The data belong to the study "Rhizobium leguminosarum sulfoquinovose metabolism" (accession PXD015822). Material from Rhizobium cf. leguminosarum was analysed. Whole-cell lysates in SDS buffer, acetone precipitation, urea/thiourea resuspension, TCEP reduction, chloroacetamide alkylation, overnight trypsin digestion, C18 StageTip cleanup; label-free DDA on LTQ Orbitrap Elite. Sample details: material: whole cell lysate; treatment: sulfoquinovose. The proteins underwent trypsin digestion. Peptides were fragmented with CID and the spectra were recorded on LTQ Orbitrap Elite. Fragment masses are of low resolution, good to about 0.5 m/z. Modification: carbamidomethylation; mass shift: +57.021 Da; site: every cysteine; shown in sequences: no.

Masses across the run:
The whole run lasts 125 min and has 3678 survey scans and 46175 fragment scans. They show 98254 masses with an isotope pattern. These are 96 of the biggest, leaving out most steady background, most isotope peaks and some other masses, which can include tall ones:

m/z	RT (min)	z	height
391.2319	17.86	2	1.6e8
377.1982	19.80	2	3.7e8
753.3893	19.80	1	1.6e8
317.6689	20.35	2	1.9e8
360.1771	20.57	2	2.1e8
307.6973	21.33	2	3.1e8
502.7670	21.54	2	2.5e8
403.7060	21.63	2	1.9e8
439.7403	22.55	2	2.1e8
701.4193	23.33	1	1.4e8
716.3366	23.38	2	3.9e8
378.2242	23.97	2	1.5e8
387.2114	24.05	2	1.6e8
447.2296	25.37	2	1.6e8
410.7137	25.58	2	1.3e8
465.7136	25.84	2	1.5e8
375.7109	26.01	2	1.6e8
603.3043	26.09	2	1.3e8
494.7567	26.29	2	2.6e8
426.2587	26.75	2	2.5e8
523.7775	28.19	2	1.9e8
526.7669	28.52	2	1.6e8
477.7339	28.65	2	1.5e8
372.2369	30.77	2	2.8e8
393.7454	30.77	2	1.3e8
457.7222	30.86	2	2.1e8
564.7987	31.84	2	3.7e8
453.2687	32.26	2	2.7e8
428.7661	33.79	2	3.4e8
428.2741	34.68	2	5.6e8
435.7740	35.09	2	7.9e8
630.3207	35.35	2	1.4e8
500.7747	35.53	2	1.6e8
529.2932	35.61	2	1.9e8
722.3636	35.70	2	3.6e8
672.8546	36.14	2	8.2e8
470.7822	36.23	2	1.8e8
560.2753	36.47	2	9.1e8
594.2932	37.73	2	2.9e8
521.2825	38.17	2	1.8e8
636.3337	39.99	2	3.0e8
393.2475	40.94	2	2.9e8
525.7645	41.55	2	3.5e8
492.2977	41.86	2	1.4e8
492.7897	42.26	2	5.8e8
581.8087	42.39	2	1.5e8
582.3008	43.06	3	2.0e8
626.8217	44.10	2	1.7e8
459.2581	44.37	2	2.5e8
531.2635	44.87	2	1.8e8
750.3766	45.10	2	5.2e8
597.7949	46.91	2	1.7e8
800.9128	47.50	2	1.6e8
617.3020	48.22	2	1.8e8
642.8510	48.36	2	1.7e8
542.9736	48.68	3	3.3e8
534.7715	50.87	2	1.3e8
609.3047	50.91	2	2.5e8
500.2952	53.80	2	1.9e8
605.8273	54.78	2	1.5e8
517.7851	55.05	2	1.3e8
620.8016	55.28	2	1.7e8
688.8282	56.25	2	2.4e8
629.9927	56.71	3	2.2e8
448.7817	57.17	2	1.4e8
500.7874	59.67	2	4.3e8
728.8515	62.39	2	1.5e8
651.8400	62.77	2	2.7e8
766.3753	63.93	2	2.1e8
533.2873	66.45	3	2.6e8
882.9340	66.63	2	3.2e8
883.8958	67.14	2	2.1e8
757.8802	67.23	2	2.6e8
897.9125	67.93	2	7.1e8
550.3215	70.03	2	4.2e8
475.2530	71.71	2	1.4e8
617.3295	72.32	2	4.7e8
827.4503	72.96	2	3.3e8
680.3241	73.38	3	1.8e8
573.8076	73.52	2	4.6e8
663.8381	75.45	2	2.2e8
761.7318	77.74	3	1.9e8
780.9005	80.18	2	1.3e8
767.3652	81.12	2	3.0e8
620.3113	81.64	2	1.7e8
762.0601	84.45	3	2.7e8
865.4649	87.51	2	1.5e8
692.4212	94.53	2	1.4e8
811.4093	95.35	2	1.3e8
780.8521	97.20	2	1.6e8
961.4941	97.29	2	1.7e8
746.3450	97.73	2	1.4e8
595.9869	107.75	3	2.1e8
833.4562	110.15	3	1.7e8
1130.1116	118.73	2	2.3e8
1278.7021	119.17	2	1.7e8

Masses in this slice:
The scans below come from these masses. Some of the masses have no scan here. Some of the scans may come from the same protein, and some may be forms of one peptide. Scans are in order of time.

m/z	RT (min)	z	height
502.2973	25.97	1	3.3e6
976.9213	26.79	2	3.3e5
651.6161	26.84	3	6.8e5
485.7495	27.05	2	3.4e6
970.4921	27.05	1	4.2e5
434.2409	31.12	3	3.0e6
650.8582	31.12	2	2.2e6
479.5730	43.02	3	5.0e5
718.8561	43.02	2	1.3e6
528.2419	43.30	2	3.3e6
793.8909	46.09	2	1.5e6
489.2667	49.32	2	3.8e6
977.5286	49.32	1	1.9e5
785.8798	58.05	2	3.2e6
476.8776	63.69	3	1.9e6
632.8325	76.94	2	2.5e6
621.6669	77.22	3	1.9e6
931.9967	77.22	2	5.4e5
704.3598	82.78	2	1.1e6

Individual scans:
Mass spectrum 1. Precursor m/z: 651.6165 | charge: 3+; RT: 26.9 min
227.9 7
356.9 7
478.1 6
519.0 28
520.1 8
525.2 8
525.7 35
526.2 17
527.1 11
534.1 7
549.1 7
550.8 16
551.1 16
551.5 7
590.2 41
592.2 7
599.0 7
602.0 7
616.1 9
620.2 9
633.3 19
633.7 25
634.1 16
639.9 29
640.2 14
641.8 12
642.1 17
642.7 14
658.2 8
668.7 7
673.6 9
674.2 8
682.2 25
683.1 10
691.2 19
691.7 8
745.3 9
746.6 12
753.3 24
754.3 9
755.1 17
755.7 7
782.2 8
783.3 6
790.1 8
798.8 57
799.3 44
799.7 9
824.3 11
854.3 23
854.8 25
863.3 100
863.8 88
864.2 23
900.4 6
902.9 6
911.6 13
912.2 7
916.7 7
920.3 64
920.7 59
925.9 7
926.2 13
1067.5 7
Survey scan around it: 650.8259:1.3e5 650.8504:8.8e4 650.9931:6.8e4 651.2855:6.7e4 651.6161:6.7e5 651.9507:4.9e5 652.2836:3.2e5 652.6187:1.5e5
Ion assignments: 227.9 = b_2 | 356.9 = b_3 | 519.0 = y_4 | 520.1 = y_4+i | 590.2 = y_5 | 633.7 = y_10(2+) | 682.2 = b_11(2+) or y_11-H2O(2+) | 691.2 = y_11(2+) | 753.3 = y_6 | 754.3 = y_6+i | 755.1 = y_12(2+) | 782.2 = b_13(2+) | 798.8 = y_13(2+) | 863.3 = y_14(2+) | 900.4 = y_7 | 920.3 = y_15(2+)
Proposed peptide: INESQDNHDFYAETNR
Est. probability: 0.99
Protein: Beta-D-galactosidase (B5P46_13310, A0A4Q1U7D6, Rhizobium leguminosarum)

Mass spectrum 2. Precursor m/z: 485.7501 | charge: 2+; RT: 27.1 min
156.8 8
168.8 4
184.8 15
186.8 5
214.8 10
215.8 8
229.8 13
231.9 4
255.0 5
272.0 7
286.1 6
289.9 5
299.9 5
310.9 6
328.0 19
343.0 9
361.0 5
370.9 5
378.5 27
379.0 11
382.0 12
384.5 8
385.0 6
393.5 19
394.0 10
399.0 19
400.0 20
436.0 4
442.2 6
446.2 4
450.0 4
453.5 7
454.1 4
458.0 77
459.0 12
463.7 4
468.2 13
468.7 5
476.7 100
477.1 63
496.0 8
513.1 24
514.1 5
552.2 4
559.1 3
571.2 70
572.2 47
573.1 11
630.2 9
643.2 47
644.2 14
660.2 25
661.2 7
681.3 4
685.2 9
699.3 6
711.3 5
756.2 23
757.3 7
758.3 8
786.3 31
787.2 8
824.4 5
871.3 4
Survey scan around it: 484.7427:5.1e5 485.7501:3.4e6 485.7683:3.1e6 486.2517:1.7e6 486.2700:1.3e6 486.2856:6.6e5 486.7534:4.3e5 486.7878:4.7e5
Ion assignments: 214.8 = b_2 | 231.9 = y_2 | 328.0 = b_3 | 343.0 = y_3-H2O | 361.0 = y_3 | 378.5 = y_7(2+) | 399.0 = b_4 | 436.0 = y_8(2+) | 458.0 = y_4 | 459.0 = y_4+i | 476.7 = precursor-H2O(2+) | 496.0 = b_5-NH3 | 513.1 = b_5 | 514.1 = b_5+i | 572.2 = y_5 | 573.1 = y_5+i | 643.2 = y_6 | 644.2 = y_6+i | 756.2 = y_7 | 757.3 = y_7+i | 871.3 = y_8
Proposed peptide: VDIANPEGR
Est. probability: 0.99
Protein: Beta-D-galactosidase (B5P46_13310, A0A4Q1U7D6, Rhizobium leguminosarum)

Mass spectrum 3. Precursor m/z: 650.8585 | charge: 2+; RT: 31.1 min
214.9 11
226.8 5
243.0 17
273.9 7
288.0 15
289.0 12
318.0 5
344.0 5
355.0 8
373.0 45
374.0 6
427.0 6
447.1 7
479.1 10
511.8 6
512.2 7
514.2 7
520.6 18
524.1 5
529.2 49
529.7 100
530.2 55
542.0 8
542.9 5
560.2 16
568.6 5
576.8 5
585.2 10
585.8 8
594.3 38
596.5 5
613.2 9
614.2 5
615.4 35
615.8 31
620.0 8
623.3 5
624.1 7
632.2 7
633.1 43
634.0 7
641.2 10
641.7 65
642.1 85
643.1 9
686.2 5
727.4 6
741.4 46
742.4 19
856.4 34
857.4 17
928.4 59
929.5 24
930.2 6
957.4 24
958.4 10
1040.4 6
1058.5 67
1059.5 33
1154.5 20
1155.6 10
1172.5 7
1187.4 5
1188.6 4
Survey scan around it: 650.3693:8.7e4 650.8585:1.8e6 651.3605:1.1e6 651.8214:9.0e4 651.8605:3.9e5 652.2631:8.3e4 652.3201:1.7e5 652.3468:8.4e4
Ion assignments: 214.9 = a_2 | 243.0 = b_2 | 344.0 = b_3 | 355.0 = y_3-H2O | 373.0 = y_3 | 374.0 = y_3+i | 427.0 = b_4-H2O | 479.1 = y_8(2+) | 512.2 = y_4-NH3 | 529.2 = y_4 | 529.7 = y_9(2+) | 542.0 = b_5-H2O | 560.2 = b_5 | 585.2 = y_10-H2O(2+) | 594.3 = y_10(2+) | 641.2 = b_6-H2O | 641.7 = precursor-H2O(2+) | 741.4 = y_6 | 742.4 = y_6+i | 856.4 = y_7 | 857.4 = y_7+i | 928.4 = b_8 | 929.5 = b_8+i | 957.4 = y_8 | 958.4 = y_8+i | 1058.5 = y_9 | 1059.5 = y_9+i | 1154.5 = b_10 | 1155.6 = b_10+i | 1187.4 = y_10 | 1188.6 = y_10+i
Proposed peptide: IETTDVLRPEK
Est. probability: 0.99
Protein: Beta-D-galactosidase (B5P46_13310, A0A4Q1U7D6, Rhizobium leguminosarum)

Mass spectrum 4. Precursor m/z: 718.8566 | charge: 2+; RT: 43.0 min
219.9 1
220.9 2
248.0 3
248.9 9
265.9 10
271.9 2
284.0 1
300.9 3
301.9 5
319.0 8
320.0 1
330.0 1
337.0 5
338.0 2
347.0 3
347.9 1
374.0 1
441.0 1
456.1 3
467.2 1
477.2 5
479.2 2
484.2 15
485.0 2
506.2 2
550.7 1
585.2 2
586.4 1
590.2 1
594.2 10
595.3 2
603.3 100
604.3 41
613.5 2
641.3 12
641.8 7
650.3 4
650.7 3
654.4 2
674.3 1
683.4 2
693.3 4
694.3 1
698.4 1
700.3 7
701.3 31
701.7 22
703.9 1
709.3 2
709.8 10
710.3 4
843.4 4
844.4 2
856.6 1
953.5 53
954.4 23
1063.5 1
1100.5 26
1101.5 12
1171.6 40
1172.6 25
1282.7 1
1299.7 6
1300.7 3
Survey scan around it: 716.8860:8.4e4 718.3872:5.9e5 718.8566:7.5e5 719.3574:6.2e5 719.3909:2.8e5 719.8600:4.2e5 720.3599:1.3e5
Ion assignments: 248.0 = b_2-H2O | 248.9 = b_2-NH3 | 265.9 = b_2 | 319.0 = b_3-H2O | 337.0 = b_3 | 456.1 = a_4 | 477.2 = y_9(2+) | 484.2 = b_4 | 485.0 = b_4+i | 594.2 = y_6 | 595.3 = y_6+i | 603.3 = b_11(2+) | 650.3 = y_12(2+) | 693.3 = y_7 | 694.3 = y_7+i | 709.8 = precursor-H2O(2+) | 843.4 = b_7 | 844.4 = b_7+i | 953.5 = y_9 | 954.4 = y_9+i | 1100.5 = y_10 | 1101.5 = y_10+i | 1171.6 = y_11 | 1172.6 = y_11+i | 1299.7 = y_12 | 1300.7 = y_12+i
Proposed peptide: HQAFPYVGYAAGR
Est. probability: 0.99
Protein: Beta-D-galactosidase (B5P46_13310, A0A4Q1U7D6, Rhizobium leguminosarum)

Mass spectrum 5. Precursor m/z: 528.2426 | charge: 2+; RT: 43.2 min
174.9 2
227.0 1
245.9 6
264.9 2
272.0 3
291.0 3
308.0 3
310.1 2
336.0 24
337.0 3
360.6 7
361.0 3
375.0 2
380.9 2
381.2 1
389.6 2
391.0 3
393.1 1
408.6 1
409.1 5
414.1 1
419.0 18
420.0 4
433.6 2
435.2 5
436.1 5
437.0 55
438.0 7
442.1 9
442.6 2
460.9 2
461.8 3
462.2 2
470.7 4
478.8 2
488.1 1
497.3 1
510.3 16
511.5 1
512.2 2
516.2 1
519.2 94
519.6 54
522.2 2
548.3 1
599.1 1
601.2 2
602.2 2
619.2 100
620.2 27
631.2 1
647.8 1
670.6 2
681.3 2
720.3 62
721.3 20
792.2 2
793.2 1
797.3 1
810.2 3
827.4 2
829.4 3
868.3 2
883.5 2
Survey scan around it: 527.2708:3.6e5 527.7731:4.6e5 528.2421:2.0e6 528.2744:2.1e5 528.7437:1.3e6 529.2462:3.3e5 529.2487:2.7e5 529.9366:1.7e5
Ion assignments: 174.9 = y_1 | 245.9 = y_2 | 308.0 = a_3 | 310.1 = y_5(2+) | 336.0 = b_3 | 360.6 = y_6(2+) | 375.0 = y_3 | 409.1 = a_4 | 419.0 = b_4-H2O | 437.0 = b_4 | 438.0 = b_4+i | 442.1 = y_7(2+) | 470.7 = y_8(2+) | 519.2 = precursor-H2O(2+) | 619.2 = y_5 | 620.2 = y_5+i | 720.3 = y_6 | 721.3 = y_6+i | 792.2 = b_7-H2O | 793.2 = b_7-H2O+i | 810.2 = b_7
Proposed peptide: DGYTPFEAR
Est. probability: 0.99
Protein: Beta-D-galactosidase (B5P46_13310, A0A4Q1U7D6, Rhizobium leguminosarum)

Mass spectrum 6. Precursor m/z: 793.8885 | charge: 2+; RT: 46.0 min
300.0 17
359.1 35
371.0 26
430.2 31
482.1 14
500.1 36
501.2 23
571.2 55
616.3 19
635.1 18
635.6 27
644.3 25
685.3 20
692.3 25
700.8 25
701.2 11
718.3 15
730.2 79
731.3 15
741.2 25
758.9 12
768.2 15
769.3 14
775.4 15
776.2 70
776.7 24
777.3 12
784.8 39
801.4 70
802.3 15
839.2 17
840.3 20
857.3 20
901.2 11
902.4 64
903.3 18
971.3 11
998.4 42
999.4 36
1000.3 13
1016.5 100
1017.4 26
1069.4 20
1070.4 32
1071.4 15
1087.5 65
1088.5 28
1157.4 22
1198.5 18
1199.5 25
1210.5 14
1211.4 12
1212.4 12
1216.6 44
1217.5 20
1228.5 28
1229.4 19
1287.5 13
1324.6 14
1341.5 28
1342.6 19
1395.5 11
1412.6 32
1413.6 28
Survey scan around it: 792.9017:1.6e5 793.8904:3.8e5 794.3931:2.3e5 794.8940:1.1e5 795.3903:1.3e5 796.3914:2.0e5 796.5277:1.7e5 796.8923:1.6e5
Ion assignments: 300.0 = b_3 | 359.1 = y_3 | 371.0 = b_4 | 430.2 = y_4 | 482.1 = b_5-H2O | 500.1 = b_5 | 571.2 = b_6 | 616.3 = y_6 | 644.3 = y_13(2+) | 685.3 = b_7 | 700.8 = y_14(2+) | 730.2 = y_7 | 731.3 = y_7+i | 768.2 = b_8-H2O | 784.8 = precursor-H2O(2+) | 801.4 = y_8 | 802.3 = y_8+i | 839.2 = b_9-H2O | 840.3 = b_9-NH3 | 857.3 = b_9 | 902.4 = y_9 | 903.3 = y_9+i | 971.3 = b_10 | 1016.5 = y_10 | 1017.4 = y_10+i | 1069.4 = b_11-NH3 or y_11-H2O | 1087.5 = y_11 | 1088.5 = y_11+i | 1157.4 = b_12 | 1198.5 = y_12-H2O | 1199.5 = y_12-NH3 | 1210.5 = b_13-H2O | 1216.6 = y_12 | 1217.5 = y_12+i | 1228.5 = b_13 | 1229.4 = b_13+i | 1287.5 = y_13 | 1324.6 = b_14-NH3 | 1341.5 = b_14 | 1342.6 = b_14+i | 1395.5 = b_15-NH3 | 1412.6 = b_15 | 1413.6 = b_15+i
Proposed peptide: DALAEANTANDAALAR
Est. probability: 0.99
Protein: Sugar ABC transporter substrate-binding protein (ELH90_02235, A0A7M3DPK8, Rhizobium leguminosarum)

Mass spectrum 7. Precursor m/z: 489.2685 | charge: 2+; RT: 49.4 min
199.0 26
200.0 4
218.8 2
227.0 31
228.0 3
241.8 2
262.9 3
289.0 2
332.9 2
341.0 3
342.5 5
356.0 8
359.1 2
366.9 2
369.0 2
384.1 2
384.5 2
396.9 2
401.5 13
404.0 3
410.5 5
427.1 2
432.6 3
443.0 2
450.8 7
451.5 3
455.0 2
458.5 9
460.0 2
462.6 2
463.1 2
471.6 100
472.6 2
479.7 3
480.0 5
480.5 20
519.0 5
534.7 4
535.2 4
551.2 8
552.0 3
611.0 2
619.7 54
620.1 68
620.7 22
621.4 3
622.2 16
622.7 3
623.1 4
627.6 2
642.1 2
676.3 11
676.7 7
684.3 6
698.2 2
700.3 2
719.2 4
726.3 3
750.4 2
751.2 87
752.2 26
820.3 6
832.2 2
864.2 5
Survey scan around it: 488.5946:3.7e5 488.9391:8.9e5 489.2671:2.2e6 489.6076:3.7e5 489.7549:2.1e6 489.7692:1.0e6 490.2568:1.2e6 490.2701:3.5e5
Ion assignments: 199.0 = a_2 | 227.0 = b_2 | 289.0 = y_3 | 356.0 = b_3 | 404.0 = y_4 | 427.1 = b_4 | 432.6 = y_8(2+) | 551.2 = y_5 | 552.0 = y_5+i | 622.2 = y_6 | 751.2 = y_7 | 752.2 = y_7+i | 864.2 = y_8
Proposed peptide: LLEAFDAAK
Est. probability: 0.99
Protein: Beta-D-galactosidase (B5P46_13310, A0A4Q1U7D6, Rhizobium leguminosarum)

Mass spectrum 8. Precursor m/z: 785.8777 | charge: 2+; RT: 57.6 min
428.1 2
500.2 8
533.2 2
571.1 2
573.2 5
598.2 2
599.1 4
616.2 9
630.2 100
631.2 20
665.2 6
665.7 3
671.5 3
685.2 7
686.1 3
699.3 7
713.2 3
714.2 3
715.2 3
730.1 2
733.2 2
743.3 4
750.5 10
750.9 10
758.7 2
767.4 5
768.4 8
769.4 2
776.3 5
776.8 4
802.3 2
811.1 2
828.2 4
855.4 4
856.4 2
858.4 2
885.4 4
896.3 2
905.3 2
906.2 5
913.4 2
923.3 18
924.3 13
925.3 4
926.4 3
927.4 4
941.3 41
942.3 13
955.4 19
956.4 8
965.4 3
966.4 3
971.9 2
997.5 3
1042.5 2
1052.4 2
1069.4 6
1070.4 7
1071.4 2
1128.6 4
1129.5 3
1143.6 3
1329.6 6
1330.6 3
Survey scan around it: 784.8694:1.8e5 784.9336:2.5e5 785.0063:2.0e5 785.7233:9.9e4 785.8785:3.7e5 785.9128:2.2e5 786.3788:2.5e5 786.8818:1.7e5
Ion assignments: 533.2 = y_5 | 598.2 = b_6-H2O | 599.1 = b_6-NH3 | 616.2 = b_6 | 630.2 = y_6 | 631.2 = y_6+i | 685.2 = a_7 | 713.2 = b_7 | 743.3 = y_7 | 776.8 = precursor-H2O(2+) | 828.2 = b_8 | 858.4 = y_8 | 923.3 = b_9-H2O | 941.3 = b_9 | 942.3 = b_9+i | 955.4 = y_9 | 956.4 = y_9+i | 1052.4 = y_10-NH3 | 1069.4 = y_10
Proposed peptide: IDGSENPDIPPFGGR
Est. probability: 0.99
Protein: Beta-D-galactosidase (B5P46_13310, A0A4Q1U7D6, Rhizobium leguminosarum)

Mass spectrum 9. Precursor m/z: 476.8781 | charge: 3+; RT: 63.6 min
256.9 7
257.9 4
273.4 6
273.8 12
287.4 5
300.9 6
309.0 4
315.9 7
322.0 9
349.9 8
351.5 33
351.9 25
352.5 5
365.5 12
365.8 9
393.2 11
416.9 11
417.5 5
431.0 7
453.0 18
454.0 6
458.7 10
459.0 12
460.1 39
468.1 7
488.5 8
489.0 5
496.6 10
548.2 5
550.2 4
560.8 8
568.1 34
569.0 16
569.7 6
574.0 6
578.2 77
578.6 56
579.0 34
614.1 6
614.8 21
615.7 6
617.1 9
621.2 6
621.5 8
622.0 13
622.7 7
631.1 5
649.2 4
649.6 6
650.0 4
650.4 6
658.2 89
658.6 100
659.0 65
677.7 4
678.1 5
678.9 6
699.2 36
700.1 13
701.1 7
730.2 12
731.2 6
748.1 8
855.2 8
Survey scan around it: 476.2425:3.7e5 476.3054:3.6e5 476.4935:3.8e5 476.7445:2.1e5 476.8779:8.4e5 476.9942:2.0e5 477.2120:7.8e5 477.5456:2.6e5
Ion assignments: 322.0 = y_2 | 349.9 = y_5(2+) | 365.5 = b_6(2+) | 453.0 = y_3 | 454.0 = y_3+i | 488.5 = b_8(2+) | 496.6 = y_8(2+) | 568.1 = y_4 | 569.0 = y_4+i | 574.0 = b_4 | 578.2 = y_9(2+) | 631.1 = b_5 | 658.6 = y_10(2+) | 699.2 = y_5 | 700.1 = y_5+i | 730.2 = b_6 | 731.2 = b_6+i | 855.2 = y_7
Proposed peptide: ICYHGVMDMFR
Est. probability: 0.99
Protein: Beta-D-galactosidase (B5P46_13310, A0A4Q1U7D6, Rhizobium leguminosarum)

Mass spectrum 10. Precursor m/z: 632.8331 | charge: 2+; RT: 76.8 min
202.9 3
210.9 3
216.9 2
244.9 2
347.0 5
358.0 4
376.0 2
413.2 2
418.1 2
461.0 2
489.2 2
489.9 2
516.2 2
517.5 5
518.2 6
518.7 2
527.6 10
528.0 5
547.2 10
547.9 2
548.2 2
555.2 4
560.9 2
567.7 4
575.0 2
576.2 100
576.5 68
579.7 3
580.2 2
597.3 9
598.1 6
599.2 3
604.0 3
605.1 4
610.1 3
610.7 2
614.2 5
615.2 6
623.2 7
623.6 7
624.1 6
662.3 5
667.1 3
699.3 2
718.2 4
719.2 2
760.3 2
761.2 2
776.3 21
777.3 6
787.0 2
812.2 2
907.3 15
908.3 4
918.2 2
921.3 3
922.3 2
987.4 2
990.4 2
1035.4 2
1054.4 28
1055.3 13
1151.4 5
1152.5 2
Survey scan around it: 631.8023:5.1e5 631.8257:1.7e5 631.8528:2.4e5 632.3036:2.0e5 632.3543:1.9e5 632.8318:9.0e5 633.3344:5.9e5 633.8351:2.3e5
Ion assignments: 210.9 = b_2 | 347.0 = y_3 | 358.0 = b_3 | 489.2 = b_4 | 527.6 = y_9(2+) | 547.2 = y_5 | 576.2 = y_10(2+) | 662.3 = y_6 | 718.2 = b_6 | 719.2 = b_6+i | 776.3 = y_7 | 907.3 = y_8 | 908.3 = y_8+i | 987.4 = b_9-H2O | 1054.4 = y_9 | 1055.3 = y_9+i | 1151.4 = y_10 | 1152.5 = y_10+i
Proposed peptide: LPFMNDSISLK
Est. probability: 0.99
Protein: Beta-D-galactosidase (B5P46_13310, A0A4Q1U7D6, Rhizobium leguminosarum)

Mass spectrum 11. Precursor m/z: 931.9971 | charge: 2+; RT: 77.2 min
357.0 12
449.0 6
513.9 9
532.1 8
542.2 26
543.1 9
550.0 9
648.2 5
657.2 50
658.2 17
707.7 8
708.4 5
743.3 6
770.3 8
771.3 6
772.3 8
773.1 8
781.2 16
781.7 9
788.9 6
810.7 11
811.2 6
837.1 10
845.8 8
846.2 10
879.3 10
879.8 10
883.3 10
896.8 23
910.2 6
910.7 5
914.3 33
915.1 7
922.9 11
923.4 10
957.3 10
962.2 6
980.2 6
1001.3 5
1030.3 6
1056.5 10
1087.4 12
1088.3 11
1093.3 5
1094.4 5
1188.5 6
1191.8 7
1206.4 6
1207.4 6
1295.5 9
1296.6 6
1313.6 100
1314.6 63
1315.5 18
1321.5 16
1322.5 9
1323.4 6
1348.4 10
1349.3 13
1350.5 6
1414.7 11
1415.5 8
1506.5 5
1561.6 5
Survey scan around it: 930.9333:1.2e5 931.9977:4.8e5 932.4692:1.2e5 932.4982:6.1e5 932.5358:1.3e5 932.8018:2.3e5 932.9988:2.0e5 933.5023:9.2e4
Ion assignments: 357.0 = y_3 | 449.0 = b_4 | 532.1 = b_5-H2O | 542.2 = y_5 | 543.1 = y_5+i | 550.0 = b_5 | 648.2 = y_12-H2O(2+) | 657.2 = y_6 | 658.2 = y_6+i | 707.7 = y_13(2+) | 770.3 = y_7 | 772.3 = y_14-H2O(2+) | 781.2 = y_14(2+) | 845.8 = y_15(2+) | 883.3 = y_8 | 922.9 = precursor-H2O(2+) | 962.2 = b_9-H2O | 980.2 = b_9 | 1087.4 = y_10 | 1093.3 = b_10 | 1188.5 = b_11-H2O | 1206.4 = b_11 | 1207.4 = b_11+i | 1295.5 = y_12-H2O | 1313.6 = y_12 | 1314.6 = y_12+i | 1321.5 = b_12 | 1322.5 = b_12+i | 1414.7 = y_13 | 1415.5 = y_13+i | 1506.5 = b_14 | 1561.6 = y_14
Proposed peptide: TAEFTPEGFLLN(deam)GKPLK
Est. probability: 0.98
Protein: Beta-D-galactosidase (B5P46_13310, A0A4Q1U7D6, Rhizobium leguminosarum)

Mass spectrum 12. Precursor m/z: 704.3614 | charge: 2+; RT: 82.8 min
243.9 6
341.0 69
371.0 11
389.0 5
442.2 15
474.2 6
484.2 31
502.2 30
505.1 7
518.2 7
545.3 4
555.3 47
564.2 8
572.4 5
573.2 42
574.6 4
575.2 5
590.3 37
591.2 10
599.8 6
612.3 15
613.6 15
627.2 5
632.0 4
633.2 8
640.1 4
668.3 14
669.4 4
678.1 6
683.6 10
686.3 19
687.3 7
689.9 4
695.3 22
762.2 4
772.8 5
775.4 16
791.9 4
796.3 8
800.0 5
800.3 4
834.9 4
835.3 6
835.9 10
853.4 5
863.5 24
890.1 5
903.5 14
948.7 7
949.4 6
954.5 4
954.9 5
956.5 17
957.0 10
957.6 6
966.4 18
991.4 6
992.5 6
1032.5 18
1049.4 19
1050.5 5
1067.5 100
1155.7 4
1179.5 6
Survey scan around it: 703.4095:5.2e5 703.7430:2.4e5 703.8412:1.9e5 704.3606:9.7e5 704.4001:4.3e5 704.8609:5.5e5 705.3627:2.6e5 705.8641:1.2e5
Ion assignments: 341.0 = y_3 | 442.2 = y_4 | 505.1 = b_4 | 555.3 = y_5 | 590.3 = y_10(2+) | 612.3 = y_6 | 633.2 = b_5 | 695.3 = precursor-H2O(2+) | 775.4 = y_7 | 796.3 = b_6 | 835.3 = b_7-H2O | 853.4 = b_7 | 903.5 = y_8 | 949.4 = b_8-NH3 | 966.4 = b_8 | 1032.5 = y_9 | 1049.4 = b_9-H2O | 1067.5 = b_9 | 1179.5 = y_10
Proposed peptide: DLFEQYGLTPPK
Est. probability: 0.99
Protein: Sugar ABC transporter substrate-binding protein (ELH90_02235, A0A7M3DPK8, Rhizobium leguminosarum)

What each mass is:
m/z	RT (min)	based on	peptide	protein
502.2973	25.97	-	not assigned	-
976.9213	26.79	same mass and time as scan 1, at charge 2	INESQDNHDFYAETNR	Beta-D-galactosidase (A0A4Q1U7D6)
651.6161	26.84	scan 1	INESQDNHDFYAETNR	Beta-D-galactosidase (A0A4Q1U7D6)
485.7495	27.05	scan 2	VDIANPEGR	Beta-D-galactosidase (A0A4Q1U7D6)
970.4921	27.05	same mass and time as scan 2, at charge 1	VDIANPEGR	Beta-D-galactosidase (A0A4Q1U7D6)
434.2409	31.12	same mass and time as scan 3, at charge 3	IETTDVLRPEK	Beta-D-galactosidase (A0A4Q1U7D6)
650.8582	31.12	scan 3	IETTDVLRPEK	Beta-D-galactosidase (A0A4Q1U7D6)
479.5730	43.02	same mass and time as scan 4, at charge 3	HQAFPYVGYAAGR	Beta-D-galactosidase (A0A4Q1U7D6)
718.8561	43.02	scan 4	HQAFPYVGYAAGR	Beta-D-galactosidase (A0A4Q1U7D6)
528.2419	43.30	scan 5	DGYTPFEAR	Beta-D-galactosidase (A0A4Q1U7D6)
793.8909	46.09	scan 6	DALAEANTANDAALAR	Sugar ABC transporter substrate-binding protein (A0A7M3DPK8)
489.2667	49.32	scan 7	LLEAFDAAK	Beta-D-galactosidase (A0A4Q1U7D6)
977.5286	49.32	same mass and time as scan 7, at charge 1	LLEAFDAAK	Beta-D-galactosidase (A0A4Q1U7D6)
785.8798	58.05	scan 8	IDGSENPDIPPFGGR	Beta-D-galactosidase (A0A4Q1U7D6)
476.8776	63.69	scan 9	ICYHGVMDMFR	Beta-D-galactosidase (A0A4Q1U7D6)
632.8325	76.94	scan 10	LPFMNDSISLK	Beta-D-galactosidase (A0A4Q1U7D6)
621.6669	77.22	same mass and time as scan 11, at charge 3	TAEFTPEGFLLN(deam)GKPLK	Beta-D-galactosidase (A0A4Q1U7D6)
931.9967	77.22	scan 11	TAEFTPEGFLLN(deam)GKPLK	Beta-D-galactosidase (A0A4Q1U7D6)
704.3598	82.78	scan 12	DLFEQYGLTPPK	Sugar ABC transporter substrate-binding protein (A0A7M3DPK8)

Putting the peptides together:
- Scans 1, 2, 3, 4, 5, 7, 8, 9, 10 and 11: 10 peptides of Beta-D-galactosidase (B5P46_13310, A0A4Q1U7D6, Rhizobium leguminosarum). These scans cover residues 21-29, 96-104, 120-134, 162-172, 178-186, 260-276, 283-295, 379-394, 522-532 and 685-695 of its 747 residues.
- Scans 6 and 12: 2 peptides of Sugar ABC transporter substrate-binding protein (ELH90_02235, A0A7M3DPK8, Rhizobium leguminosarum). These scans cover residues 157-168 and 415-430 of its 430 residues.